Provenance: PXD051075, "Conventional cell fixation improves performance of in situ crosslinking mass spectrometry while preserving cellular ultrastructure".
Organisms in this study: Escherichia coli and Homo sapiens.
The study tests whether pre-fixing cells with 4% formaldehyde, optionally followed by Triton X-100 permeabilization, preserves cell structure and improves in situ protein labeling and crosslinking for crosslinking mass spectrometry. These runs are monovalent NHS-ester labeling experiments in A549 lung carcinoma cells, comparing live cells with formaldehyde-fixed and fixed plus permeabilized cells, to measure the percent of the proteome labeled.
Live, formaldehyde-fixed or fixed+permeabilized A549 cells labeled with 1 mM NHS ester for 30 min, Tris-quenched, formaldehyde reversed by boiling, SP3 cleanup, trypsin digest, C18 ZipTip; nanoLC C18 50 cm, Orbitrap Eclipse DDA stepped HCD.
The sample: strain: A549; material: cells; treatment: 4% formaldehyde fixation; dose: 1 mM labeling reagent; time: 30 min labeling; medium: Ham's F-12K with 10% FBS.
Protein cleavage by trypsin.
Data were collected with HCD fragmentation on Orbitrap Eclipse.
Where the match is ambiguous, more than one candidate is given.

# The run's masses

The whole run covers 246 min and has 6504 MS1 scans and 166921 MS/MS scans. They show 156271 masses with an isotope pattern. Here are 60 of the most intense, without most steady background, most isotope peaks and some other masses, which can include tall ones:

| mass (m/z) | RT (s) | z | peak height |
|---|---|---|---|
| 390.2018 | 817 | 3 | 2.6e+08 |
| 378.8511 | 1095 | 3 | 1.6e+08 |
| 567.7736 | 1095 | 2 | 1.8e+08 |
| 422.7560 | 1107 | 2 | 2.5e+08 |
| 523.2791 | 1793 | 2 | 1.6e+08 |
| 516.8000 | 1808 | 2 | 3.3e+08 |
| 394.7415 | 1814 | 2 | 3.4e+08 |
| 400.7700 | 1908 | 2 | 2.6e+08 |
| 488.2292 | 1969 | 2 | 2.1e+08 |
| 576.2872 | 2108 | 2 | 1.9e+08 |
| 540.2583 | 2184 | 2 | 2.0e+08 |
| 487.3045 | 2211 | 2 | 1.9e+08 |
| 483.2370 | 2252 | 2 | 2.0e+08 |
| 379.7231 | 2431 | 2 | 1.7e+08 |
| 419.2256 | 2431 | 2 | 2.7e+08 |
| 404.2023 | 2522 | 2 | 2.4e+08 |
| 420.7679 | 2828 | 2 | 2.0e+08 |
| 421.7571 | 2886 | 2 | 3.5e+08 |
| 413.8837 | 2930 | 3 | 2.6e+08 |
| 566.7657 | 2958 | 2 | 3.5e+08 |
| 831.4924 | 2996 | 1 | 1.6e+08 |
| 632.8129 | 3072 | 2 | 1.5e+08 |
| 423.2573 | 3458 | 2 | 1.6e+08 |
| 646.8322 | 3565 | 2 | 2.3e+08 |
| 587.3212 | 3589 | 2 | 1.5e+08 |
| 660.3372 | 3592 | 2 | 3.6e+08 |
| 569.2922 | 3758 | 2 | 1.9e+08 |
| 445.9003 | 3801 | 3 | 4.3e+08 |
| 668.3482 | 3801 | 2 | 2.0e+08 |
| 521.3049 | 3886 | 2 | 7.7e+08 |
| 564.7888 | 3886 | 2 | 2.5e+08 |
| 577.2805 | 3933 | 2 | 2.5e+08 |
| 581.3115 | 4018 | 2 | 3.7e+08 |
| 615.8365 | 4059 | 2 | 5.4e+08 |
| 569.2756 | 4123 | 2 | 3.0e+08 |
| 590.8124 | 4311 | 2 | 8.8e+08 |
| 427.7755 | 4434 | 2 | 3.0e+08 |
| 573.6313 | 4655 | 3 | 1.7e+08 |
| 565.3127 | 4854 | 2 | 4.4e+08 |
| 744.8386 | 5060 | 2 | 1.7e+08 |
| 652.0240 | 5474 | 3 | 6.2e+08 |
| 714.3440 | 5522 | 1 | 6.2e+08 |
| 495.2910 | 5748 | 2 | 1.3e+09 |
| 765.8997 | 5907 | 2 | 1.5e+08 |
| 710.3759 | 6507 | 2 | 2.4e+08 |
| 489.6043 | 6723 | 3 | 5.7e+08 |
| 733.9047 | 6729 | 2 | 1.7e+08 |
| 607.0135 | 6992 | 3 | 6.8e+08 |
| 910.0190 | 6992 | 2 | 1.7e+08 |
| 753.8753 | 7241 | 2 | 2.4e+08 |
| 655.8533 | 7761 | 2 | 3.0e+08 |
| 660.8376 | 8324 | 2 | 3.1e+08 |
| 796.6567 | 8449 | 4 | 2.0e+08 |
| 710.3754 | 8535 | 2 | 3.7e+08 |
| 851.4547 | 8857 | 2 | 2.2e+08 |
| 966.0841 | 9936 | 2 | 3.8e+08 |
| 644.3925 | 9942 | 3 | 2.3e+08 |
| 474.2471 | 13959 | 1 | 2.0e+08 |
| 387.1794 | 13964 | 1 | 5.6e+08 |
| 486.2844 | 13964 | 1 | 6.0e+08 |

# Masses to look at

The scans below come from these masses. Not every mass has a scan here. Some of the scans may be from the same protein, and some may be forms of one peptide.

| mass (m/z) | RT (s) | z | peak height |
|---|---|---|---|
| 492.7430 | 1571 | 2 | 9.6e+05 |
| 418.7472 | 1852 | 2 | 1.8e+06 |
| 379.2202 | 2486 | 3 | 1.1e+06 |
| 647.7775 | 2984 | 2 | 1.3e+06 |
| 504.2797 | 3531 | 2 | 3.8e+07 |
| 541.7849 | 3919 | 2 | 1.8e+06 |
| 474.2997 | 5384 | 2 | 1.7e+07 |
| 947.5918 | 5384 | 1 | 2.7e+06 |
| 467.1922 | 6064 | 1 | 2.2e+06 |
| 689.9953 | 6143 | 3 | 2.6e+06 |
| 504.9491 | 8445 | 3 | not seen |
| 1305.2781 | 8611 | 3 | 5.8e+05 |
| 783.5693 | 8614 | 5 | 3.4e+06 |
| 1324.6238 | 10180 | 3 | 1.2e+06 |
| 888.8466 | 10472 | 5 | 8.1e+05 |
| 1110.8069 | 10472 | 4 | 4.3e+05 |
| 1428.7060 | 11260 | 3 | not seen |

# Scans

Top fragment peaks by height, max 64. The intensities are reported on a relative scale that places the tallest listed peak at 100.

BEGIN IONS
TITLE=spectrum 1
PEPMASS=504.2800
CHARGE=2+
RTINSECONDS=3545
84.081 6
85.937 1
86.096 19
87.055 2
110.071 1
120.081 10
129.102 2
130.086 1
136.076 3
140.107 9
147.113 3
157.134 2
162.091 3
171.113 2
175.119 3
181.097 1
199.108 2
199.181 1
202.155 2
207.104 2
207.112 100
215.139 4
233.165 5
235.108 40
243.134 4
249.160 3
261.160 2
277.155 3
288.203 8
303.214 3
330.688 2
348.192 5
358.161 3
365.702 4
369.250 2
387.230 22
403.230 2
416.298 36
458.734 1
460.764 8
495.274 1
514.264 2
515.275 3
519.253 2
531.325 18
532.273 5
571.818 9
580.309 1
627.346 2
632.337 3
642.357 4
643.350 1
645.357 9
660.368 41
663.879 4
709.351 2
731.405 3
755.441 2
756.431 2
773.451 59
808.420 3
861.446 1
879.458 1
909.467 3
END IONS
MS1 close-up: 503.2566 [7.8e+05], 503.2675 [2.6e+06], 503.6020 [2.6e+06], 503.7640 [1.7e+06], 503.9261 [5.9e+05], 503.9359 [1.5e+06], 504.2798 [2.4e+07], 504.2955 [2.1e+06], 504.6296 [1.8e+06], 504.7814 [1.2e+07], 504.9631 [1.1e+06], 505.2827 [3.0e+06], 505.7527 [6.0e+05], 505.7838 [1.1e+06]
Rank 1: SFLEDIRK
Match confidence: 0.99
From: 6-phosphogluconate dehydrogenase, decarboxylating (PGD, P52209)
Matched peaks: 84.081: K-NH3 immonium, 86.096: L/I immonium, 120.081: F immonium, 129.102: y1-H2O, 130.086: y1-NH3, 147.113: y1, 207.112: a2, 215.139: internal-LE-CO, 233.165: internal-FL-CO, 235.108: b2, 243.134: internal-LE, 261.160: internal-FL, 303.214: y2, 330.688: y5++, 348.192: b3, 358.161: internal-LED, 387.230: y6++, 416.298: y3, 460.764: y7++, 495.274: prec-H2O++, 514.264: internal-EDIR, 531.325: y4, 642.357: y5-H2O, 660.368: y5, 755.441: y6-H2O, 756.431: y6-NH3, 773.451: y6, 861.446: b7

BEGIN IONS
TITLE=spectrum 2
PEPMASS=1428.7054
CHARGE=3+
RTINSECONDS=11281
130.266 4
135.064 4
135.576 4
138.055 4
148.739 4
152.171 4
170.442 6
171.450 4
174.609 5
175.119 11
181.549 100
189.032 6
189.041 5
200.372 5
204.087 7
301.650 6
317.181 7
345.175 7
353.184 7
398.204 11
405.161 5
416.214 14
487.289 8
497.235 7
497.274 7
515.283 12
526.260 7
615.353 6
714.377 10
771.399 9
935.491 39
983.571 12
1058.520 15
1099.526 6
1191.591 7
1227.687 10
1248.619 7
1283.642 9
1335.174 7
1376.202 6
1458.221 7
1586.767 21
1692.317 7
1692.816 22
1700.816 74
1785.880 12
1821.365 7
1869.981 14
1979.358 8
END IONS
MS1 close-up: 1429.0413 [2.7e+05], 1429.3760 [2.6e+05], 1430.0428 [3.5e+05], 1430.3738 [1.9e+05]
Rank 1: AVSTGVQAGIPMPC[Carbamidomethyl]FTTALSFYDGYRHEMLPASLIQAQR
Match confidence: 0.90
From: 6-phosphogluconate dehydrogenase, decarboxylating (PGD, P52209)
Matched peaks: 175.119: y1, 345.175: internal-VSTG, 398.204: b5-H2O, 405.161: internal-PC[Carbamidomethyl]F, 416.214: b5, 487.289: a6, 497.274: b6-H2O, 515.283: b6, 615.353: y5, 714.377: b8, 771.399: b9, 935.491: y16++, 983.571: y9, 1191.591: y20++, 1227.687: y11, 1283.642: y22++, 1458.221: y25++, 1586.767: y27++, 1692.317: y29-NH3++, 1692.816: y29-NH3++ M+1, 1700.816: y29++, 1785.880: y31++, 1821.365: y32++, 1869.981: y16

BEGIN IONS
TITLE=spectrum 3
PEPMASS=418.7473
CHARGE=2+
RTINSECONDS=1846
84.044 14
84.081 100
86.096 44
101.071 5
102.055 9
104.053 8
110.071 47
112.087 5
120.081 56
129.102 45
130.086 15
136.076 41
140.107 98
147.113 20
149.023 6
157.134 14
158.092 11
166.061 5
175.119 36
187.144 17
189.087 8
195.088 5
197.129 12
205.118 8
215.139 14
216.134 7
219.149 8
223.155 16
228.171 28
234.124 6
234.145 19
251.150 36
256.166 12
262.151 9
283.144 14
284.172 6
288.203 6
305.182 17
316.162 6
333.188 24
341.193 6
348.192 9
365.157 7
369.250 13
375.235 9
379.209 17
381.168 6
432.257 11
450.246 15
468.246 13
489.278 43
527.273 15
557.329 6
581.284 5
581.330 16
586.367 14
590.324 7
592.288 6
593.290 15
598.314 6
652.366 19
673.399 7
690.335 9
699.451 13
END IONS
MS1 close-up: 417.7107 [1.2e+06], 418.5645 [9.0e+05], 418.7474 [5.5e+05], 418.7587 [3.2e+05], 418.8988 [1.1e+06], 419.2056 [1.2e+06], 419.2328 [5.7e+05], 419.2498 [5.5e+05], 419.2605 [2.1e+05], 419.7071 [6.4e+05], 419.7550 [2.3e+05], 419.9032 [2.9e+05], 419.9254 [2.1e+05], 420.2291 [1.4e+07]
Rank 1: K[Propionyl]ALYASK
Match confidence: 0.90
From: 6-phosphogluconate dehydrogenase, decarboxylating (PGD, P52209) (or a close relative)
Matched peaks: 84.081: K-NH3 immonium, 86.096: L/I immonium, 129.102: y1-H2O, 130.086: y1-NH3, 136.076: Y immonium, 147.113: y1, 157.134: a1, 216.134: y2-H2O, 228.171: a2, 234.145: y2, 256.166: b2, 305.182: y3, 348.192: internal-ALY, 369.250: b3, 468.246: y4, 581.330: y5, 652.366: y6

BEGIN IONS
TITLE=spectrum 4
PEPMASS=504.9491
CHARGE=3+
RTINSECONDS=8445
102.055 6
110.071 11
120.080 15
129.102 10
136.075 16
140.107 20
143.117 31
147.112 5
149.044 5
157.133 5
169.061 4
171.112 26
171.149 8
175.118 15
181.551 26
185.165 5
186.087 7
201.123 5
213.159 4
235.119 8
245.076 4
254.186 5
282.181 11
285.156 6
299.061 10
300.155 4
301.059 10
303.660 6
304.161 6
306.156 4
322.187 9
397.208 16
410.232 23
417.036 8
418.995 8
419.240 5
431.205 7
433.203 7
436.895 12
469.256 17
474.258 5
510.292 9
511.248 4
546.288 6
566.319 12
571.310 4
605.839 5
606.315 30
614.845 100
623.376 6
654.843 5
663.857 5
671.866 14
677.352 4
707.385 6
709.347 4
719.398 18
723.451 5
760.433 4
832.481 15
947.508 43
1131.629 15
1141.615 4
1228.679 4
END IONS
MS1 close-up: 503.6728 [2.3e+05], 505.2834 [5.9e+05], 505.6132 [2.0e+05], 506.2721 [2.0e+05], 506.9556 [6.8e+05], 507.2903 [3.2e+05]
Rank 1: VANPK[Propionyl]DIIHFFR
Match confidence: 0.90
From: Double-strand break repair protein MRE11 (MRE11, P49959)
Matched peaks: 110.071: H immonium, 120.080: F immonium, 143.117: a2, 171.112: b2, 175.118: y1, 186.087: internal-AN, 254.186: internal-PK[Propionyl]-CO, 282.181: internal-PK[Propionyl], 285.156: b3, 300.155: internal-K[Propionyl]D, 303.660: y4++, 322.187: y2, 397.208: internal-PK[Propionyl]D, 410.232: y9+++, 469.256: y3, 474.258: y7++, 510.292: internal-PK[Propionyl]DI, 511.248: internal-NPK[Propionyl]D, 605.839: y9-H2O++, 606.315: y4, 614.845: y9++, 623.376: internal-PK[Propionyl]DII, 671.866: y10++, 707.385: y11++, 719.398: y5, 760.433: internal-PK[Propionyl]DIIH, 832.481: y6, 947.508: y7, 1131.629: y8, 1228.679: y9

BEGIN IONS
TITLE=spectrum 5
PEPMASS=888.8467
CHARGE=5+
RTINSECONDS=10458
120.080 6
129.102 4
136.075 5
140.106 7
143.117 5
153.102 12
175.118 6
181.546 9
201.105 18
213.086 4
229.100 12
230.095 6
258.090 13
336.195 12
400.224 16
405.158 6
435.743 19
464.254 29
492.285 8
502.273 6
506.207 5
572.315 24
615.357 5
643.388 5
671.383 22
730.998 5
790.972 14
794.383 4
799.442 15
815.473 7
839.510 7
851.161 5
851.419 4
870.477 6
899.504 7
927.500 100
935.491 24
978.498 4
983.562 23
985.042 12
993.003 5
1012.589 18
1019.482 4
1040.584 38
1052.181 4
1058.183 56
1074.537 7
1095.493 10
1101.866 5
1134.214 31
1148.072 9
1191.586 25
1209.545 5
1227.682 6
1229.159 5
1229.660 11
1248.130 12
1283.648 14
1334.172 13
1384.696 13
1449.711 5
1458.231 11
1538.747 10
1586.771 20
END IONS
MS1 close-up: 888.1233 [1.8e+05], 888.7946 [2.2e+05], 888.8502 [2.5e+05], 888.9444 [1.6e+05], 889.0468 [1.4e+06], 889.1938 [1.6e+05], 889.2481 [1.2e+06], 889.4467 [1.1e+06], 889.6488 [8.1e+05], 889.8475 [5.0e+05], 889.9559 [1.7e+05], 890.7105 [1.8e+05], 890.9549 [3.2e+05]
Compared with scan 2, this peptide measures about 156.10 Da heavier. Recurring here: that scan's y5, y9, y11, y16++, y20++, y22++, y25++ and y27++. Shifted by that mass: that scan's b5 to 572.315 (b6 here), b6 to 671.383 (b7 here), b8 to 870.477 (b9 here), b9 to 927.500 (b10 here).
Rank 1: RAVSTGVQAGIPMPC[Carbamidomethyl]FTTALSFYDGYRHEMLPASLIQAQR
Match confidence: 0.99
From: 6-phosphogluconate dehydrogenase, decarboxylating (PGD, P52209)
Matched peaks: 120.080: F immonium, 136.075: Y immonium, 175.118: y1, 201.105: internal-PM-CO, 229.100: internal-PM, 230.095: internal-PC[Carbamidomethyl]-CO, 258.090: internal-PC[Carbamidomethyl], 336.195: b7++, 400.224: b8++, 405.158: internal-PC[Carbamidomethyl]F, 435.743: b9++, 464.254: b10++, 492.285: y9++, 502.273: y4, 506.207: internal-PC[Carbamidomethyl]FT, 572.315: b6, 615.357: y5, 643.388: a7, 671.383: b7, 799.442: b8, 815.473: y7, 870.477: b9, 899.504: a10, 927.500: b10, 935.491: y16++, 983.562: y9, 993.003: y17++, 1012.589: a11, 1040.584: b11, 1058.183: y27+++, 1074.537: y18++, 1101.866: y28+++, 1134.214: y29+++, 1148.072: y19++, 1191.586: y20++, 1227.682: y11, 1248.130: y21++, 1283.648: y22++, 1334.172: y23++, 1384.696: y24++, 1449.711: y25-NH3++, 1458.231: y25++, 1586.771: y27++

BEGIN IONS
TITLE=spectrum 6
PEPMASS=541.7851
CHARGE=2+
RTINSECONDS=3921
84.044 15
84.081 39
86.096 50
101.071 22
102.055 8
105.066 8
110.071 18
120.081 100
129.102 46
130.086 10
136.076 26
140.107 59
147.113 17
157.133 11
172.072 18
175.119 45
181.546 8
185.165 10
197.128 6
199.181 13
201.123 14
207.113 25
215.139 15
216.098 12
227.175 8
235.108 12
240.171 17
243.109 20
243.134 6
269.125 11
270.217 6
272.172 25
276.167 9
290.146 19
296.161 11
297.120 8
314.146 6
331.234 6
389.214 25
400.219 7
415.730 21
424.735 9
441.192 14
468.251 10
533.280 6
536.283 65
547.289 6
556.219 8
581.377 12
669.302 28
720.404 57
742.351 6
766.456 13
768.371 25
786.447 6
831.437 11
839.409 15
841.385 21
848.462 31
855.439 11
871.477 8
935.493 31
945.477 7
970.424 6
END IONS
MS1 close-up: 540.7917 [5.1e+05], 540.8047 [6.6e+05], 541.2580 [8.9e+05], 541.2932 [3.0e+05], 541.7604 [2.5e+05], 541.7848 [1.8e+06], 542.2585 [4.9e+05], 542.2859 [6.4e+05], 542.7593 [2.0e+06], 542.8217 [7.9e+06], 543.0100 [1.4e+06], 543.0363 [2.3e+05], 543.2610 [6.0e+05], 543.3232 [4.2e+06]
Rank 1: FSQK[Propionyl]FVDR
Match confidence: 0.90
From: Double-strand break repair protein MRE11 (MRE11, P49959)
Matched peaks: 84.044: Q-NH3 immonium, 101.071: Q immonium, 120.081: F immonium, 175.119: y1, 207.113: a2, 235.108: b2, 290.146: y2, 389.214: y3, 400.219: internal-SQK[Propionyl], 415.730: y6-H2O++, 424.735: y6++, 468.251: y7++, 536.283: y4, 547.289: b4, 720.404: y5, 831.437: y6-NH3, 848.462: y6, 935.493: y7

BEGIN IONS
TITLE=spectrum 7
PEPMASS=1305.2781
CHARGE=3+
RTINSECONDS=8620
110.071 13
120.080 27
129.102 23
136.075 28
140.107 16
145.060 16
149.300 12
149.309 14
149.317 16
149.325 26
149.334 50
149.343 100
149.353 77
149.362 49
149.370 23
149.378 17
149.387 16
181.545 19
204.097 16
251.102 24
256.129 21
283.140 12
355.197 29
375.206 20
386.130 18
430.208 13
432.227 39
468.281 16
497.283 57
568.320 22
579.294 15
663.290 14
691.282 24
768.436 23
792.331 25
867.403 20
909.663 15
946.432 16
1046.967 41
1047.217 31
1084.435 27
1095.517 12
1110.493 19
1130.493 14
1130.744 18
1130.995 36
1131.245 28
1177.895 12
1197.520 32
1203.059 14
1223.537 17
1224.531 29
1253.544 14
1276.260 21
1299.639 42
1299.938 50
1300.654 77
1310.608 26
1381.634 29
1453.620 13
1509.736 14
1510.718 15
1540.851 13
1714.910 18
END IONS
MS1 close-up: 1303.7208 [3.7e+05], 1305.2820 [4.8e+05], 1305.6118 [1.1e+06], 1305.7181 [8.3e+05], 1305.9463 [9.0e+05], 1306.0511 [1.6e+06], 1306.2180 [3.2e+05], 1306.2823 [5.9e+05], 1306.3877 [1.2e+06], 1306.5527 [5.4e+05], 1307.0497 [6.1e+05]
Rank 1: DYFGAHTYELLAKPGQFIHTNWTGHGGTVSSSSYNA
Match confidence: 0.90
From: 6-phosphogluconate dehydrogenase, decarboxylating (PGD, P52209)
Matched peaks: 110.071: H immonium, 120.080: F immonium, 136.075: Y immonium, 204.097: y2, 251.102: a2, 663.290: a6, 691.282: b6, 792.331: b7, 1084.435: b9, 1197.520: b10, 1203.059: y23++, 1223.537: y13, 1310.608: b11, 1381.634: b12, 1509.736: b13

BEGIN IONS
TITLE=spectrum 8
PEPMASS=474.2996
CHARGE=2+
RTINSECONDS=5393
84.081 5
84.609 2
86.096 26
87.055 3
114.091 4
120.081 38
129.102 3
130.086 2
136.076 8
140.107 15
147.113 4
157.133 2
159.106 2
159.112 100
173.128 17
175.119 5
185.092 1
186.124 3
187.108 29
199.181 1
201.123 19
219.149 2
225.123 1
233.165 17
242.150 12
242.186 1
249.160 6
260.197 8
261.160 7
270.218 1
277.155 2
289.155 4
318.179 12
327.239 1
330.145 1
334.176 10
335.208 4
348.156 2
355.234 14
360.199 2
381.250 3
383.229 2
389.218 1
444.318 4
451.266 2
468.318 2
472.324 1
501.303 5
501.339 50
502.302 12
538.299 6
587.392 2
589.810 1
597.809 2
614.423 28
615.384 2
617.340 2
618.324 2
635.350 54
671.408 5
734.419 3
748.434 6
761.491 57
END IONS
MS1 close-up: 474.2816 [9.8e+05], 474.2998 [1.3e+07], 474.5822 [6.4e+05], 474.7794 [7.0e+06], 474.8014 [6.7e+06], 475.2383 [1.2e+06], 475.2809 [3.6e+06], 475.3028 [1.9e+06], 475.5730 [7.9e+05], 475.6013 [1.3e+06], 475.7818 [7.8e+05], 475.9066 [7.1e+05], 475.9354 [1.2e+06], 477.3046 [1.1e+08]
Rank 1: SVFLGK[Propionyl]IK
Match confidence: 0.90
From: 6-phosphogluconate dehydrogenase, decarboxylating (PGD, P52209)
Matched peaks: 84.081: K-NH3 immonium, 86.096: L/I immonium, 120.081: F immonium, 129.102: y1-H2O, 130.086: y1-NH3, 147.113: y1, 159.112: a2, 187.108: b2, 233.165: internal-FL-CO, 242.150: internal-GK[Propionyl], 242.186: y2-H2O, 260.197: y2, 261.160: internal-FL, 318.179: internal-FLG, 334.176: b3, 355.234: internal-LGK[Propionyl], 381.250: y6++, 444.318: y3, 468.318: internal-LGK[Propionyl]I, 501.339: y4, 502.302: internal-FLGK[Propionyl], 614.423: y5, 761.491: y6

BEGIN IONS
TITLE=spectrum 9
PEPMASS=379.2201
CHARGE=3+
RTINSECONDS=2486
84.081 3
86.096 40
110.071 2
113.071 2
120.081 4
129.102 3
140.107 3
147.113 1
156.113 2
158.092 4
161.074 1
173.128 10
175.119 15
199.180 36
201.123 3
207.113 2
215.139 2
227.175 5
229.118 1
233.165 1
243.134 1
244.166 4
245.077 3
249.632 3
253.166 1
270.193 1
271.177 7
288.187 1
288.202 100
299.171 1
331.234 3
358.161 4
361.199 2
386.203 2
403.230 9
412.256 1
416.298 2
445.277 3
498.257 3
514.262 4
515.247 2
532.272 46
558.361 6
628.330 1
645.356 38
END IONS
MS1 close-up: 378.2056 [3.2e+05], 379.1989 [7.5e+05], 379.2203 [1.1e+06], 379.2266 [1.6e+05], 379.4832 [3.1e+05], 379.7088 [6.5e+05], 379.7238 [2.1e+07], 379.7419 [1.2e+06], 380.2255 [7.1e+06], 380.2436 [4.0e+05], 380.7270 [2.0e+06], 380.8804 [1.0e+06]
Rank 1: TLFKLEDLR at M+1
Match confidence: 0.90
Matched peaks: 84.081: K-NH3 immonium, 86.096: L/I immonium, 120.081: F immonium, 158.092: y1-NH3, 175.119: y1, 201.123: internal-DL-CO, 215.139: b2, 229.118: internal-DL, 243.134: internal-LE, 245.077: internal-ED, 270.193: y2-H2O, 271.177: y2-NH3, 288.202: y2, 358.161: internal-LED, 386.203: y3-NH3, 403.230: y3, 514.262: y4-H2O, 515.247: y4-NH3, 532.272: y4, 628.330: y5-NH3, 645.356: y5

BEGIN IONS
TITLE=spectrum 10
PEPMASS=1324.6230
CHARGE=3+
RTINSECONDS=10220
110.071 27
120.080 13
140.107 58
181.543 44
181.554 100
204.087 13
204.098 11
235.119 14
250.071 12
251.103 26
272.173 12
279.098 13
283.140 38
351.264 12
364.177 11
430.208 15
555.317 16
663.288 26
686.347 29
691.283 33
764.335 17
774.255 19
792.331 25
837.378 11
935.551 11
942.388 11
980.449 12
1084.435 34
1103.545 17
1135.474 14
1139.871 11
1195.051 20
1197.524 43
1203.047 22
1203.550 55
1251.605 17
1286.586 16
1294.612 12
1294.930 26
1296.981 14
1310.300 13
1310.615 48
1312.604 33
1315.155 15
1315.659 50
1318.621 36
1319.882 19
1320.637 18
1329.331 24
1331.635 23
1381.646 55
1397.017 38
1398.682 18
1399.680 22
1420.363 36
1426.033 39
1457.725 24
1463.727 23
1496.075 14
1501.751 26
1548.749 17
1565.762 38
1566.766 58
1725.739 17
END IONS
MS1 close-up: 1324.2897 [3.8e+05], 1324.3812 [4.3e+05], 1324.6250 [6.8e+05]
Rank 1: DYFGAHTYELLAK[Propionyl]PGQFIHTNWTGHGGTVSSSSYNA at M+2
Match confidence: 0.40
From: 6-phosphogluconate dehydrogenase, decarboxylating (PGD, P52209), if the peptide is right
Matched peaks: 110.071: H immonium, 120.080: F immonium, 204.098: y2, 251.103: a2, 279.098: b2, 283.140: internal-PGQ, 430.208: internal-PGQF, 663.288: a6, 691.283: b6, 764.335: a7, 792.331: b7, 1084.435: b9, 1197.524: b10, 1203.047: y23++, 1203.550: y23++ M+1, 1286.586: y24-NH3++, 1310.615: b11, 1381.646: b12, 1548.749: b13-NH3, 1565.762: b13, 1566.766: b13 M+1, 1725.739: y17

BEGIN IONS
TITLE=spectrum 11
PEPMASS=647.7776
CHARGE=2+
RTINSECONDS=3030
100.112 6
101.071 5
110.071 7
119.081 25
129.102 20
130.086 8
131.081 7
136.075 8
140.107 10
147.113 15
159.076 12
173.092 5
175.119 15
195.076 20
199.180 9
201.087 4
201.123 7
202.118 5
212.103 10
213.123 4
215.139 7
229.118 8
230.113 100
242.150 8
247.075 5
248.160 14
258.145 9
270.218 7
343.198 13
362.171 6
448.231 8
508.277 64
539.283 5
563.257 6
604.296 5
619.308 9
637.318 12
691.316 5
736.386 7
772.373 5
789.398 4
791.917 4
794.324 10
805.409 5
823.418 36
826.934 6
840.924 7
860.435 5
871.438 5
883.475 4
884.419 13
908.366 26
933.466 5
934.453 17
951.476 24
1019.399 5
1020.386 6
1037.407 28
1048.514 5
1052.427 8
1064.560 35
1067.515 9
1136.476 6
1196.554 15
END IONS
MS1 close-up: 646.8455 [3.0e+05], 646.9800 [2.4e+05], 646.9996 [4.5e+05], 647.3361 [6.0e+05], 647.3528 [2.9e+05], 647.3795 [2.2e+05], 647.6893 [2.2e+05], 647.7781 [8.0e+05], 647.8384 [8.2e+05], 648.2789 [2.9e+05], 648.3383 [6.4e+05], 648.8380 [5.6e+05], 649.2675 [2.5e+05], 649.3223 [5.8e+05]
Rank 1: SAVENCQDSWR
Match confidence: 0.99
From: 6-phosphogluconate dehydrogenase, decarboxylating (PGD, P52209)
Matched peaks: 101.071: Q immonium, 131.081: a2, 159.076: b2, 175.119: y1, 258.145: b3, 448.231: y3, 563.257: y4, 691.316: y5, 794.324: y6, 908.366: y7, 1019.399: y8-H2O, 1020.386: y8-NH3, 1037.407: y8, 1136.476: y9

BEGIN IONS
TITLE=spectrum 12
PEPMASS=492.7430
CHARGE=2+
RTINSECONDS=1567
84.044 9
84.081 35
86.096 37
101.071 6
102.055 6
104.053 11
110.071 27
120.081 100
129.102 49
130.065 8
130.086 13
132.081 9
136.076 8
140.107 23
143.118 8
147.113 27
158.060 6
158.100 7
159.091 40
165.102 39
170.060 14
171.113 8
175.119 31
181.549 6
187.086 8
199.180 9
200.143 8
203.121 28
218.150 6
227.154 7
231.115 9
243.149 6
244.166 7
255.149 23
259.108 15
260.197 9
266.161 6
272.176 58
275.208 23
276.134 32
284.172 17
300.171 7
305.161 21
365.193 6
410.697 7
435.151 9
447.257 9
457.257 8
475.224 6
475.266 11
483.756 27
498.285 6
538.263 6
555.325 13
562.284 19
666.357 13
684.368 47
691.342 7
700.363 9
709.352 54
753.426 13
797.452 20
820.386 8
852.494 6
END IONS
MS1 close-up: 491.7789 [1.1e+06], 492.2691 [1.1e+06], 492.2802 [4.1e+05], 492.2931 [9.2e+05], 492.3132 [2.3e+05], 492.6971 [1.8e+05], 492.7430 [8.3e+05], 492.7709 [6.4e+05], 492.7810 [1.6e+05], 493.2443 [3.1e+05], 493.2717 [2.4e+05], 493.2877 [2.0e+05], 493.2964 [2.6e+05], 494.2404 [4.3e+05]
Rank 1: FQFDGDKK
Match confidence: 0.99
From: 6-phosphogluconate dehydrogenase, decarboxylating (PGD, P52209)
Matched peaks: 84.044: Q-NH3 immonium, 84.081: K-NH3 immonium, 101.071: Q immonium, 120.081: F immonium, 129.102: y1-H2O, 130.086: y1-NH3, 147.113: y1, 259.108: b2-NH3, 275.208: y2, 276.134: b2, 410.697: y7-NH3++, 435.151: internal-FDGD, 447.257: y4, 562.284: y5, 691.342: y6-H2O, 709.352: y6, 820.386: y7-NH3

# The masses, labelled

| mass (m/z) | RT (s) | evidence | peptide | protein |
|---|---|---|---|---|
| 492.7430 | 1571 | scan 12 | FQFDGDKK | PGD |
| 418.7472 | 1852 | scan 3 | K[Propionyl]ALYASK | PGD (or a close relative) |
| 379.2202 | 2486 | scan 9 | TLFKLEDLR at M+1 | - |
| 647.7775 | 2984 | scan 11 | SAVENCQDSWR | PGD |
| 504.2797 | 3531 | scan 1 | SFLEDIRK | PGD |
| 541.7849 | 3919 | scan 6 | FSQK[Propionyl]FVDR | MRE11 |
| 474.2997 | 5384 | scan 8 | SVFLGK[Propionyl]IK | PGD |
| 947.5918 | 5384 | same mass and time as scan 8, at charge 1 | SVFLGK[Propionyl]IK | PGD |
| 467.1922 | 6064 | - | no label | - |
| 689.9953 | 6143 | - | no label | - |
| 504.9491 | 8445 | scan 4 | VANPK[Propionyl]DIIHFFR | MRE11 |
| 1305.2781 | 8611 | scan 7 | DYFGAHTYELLAKPGQFIHTNWTGHGGTVSSSSYNA | PGD |
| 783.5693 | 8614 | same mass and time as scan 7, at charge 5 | DYFGAHTYELLAKPGQFIHTNWTGHGGTVSSSSYNA | PGD |
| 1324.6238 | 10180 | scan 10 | DYFGAHTYELLAK[Propionyl]PGQFIHTNWTGHGGTVSSSSYNA at M+2 (only a guess) | PGD, if the peptide is right |
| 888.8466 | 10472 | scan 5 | RAVSTGVQAGIPMPC[Carbamidomethyl]FTTALSFYDGYRHEMLPASLIQAQR | PGD |
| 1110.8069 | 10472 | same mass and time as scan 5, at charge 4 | RAVSTGVQAGIPMPC[Carbamidomethyl]FTTALSFYDGYRHEMLPASLIQAQR | PGD |
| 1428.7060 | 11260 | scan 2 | AVSTGVQAGIPMPC[Carbamidomethyl]FTTALSFYDGYRHEMLPASLIQAQR | PGD |

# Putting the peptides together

- Scans 1, 2, 3, 5, 7, 8, 11 and 12: 8 peptides of 6-phosphogluconate dehydrogenase, decarboxylating (PGD, P52209). These scans cover residues 310-331, 370-377 and 397-483 of its 483 residues. 1 of the peptides could also come from a close relative. Scan 10 may belong here too.
- Scans 4 and 6: 2 peptides of Double-strand break repair protein MRE11 (MRE11, P49959). These scans cover residues 381-400 of its 708 residues.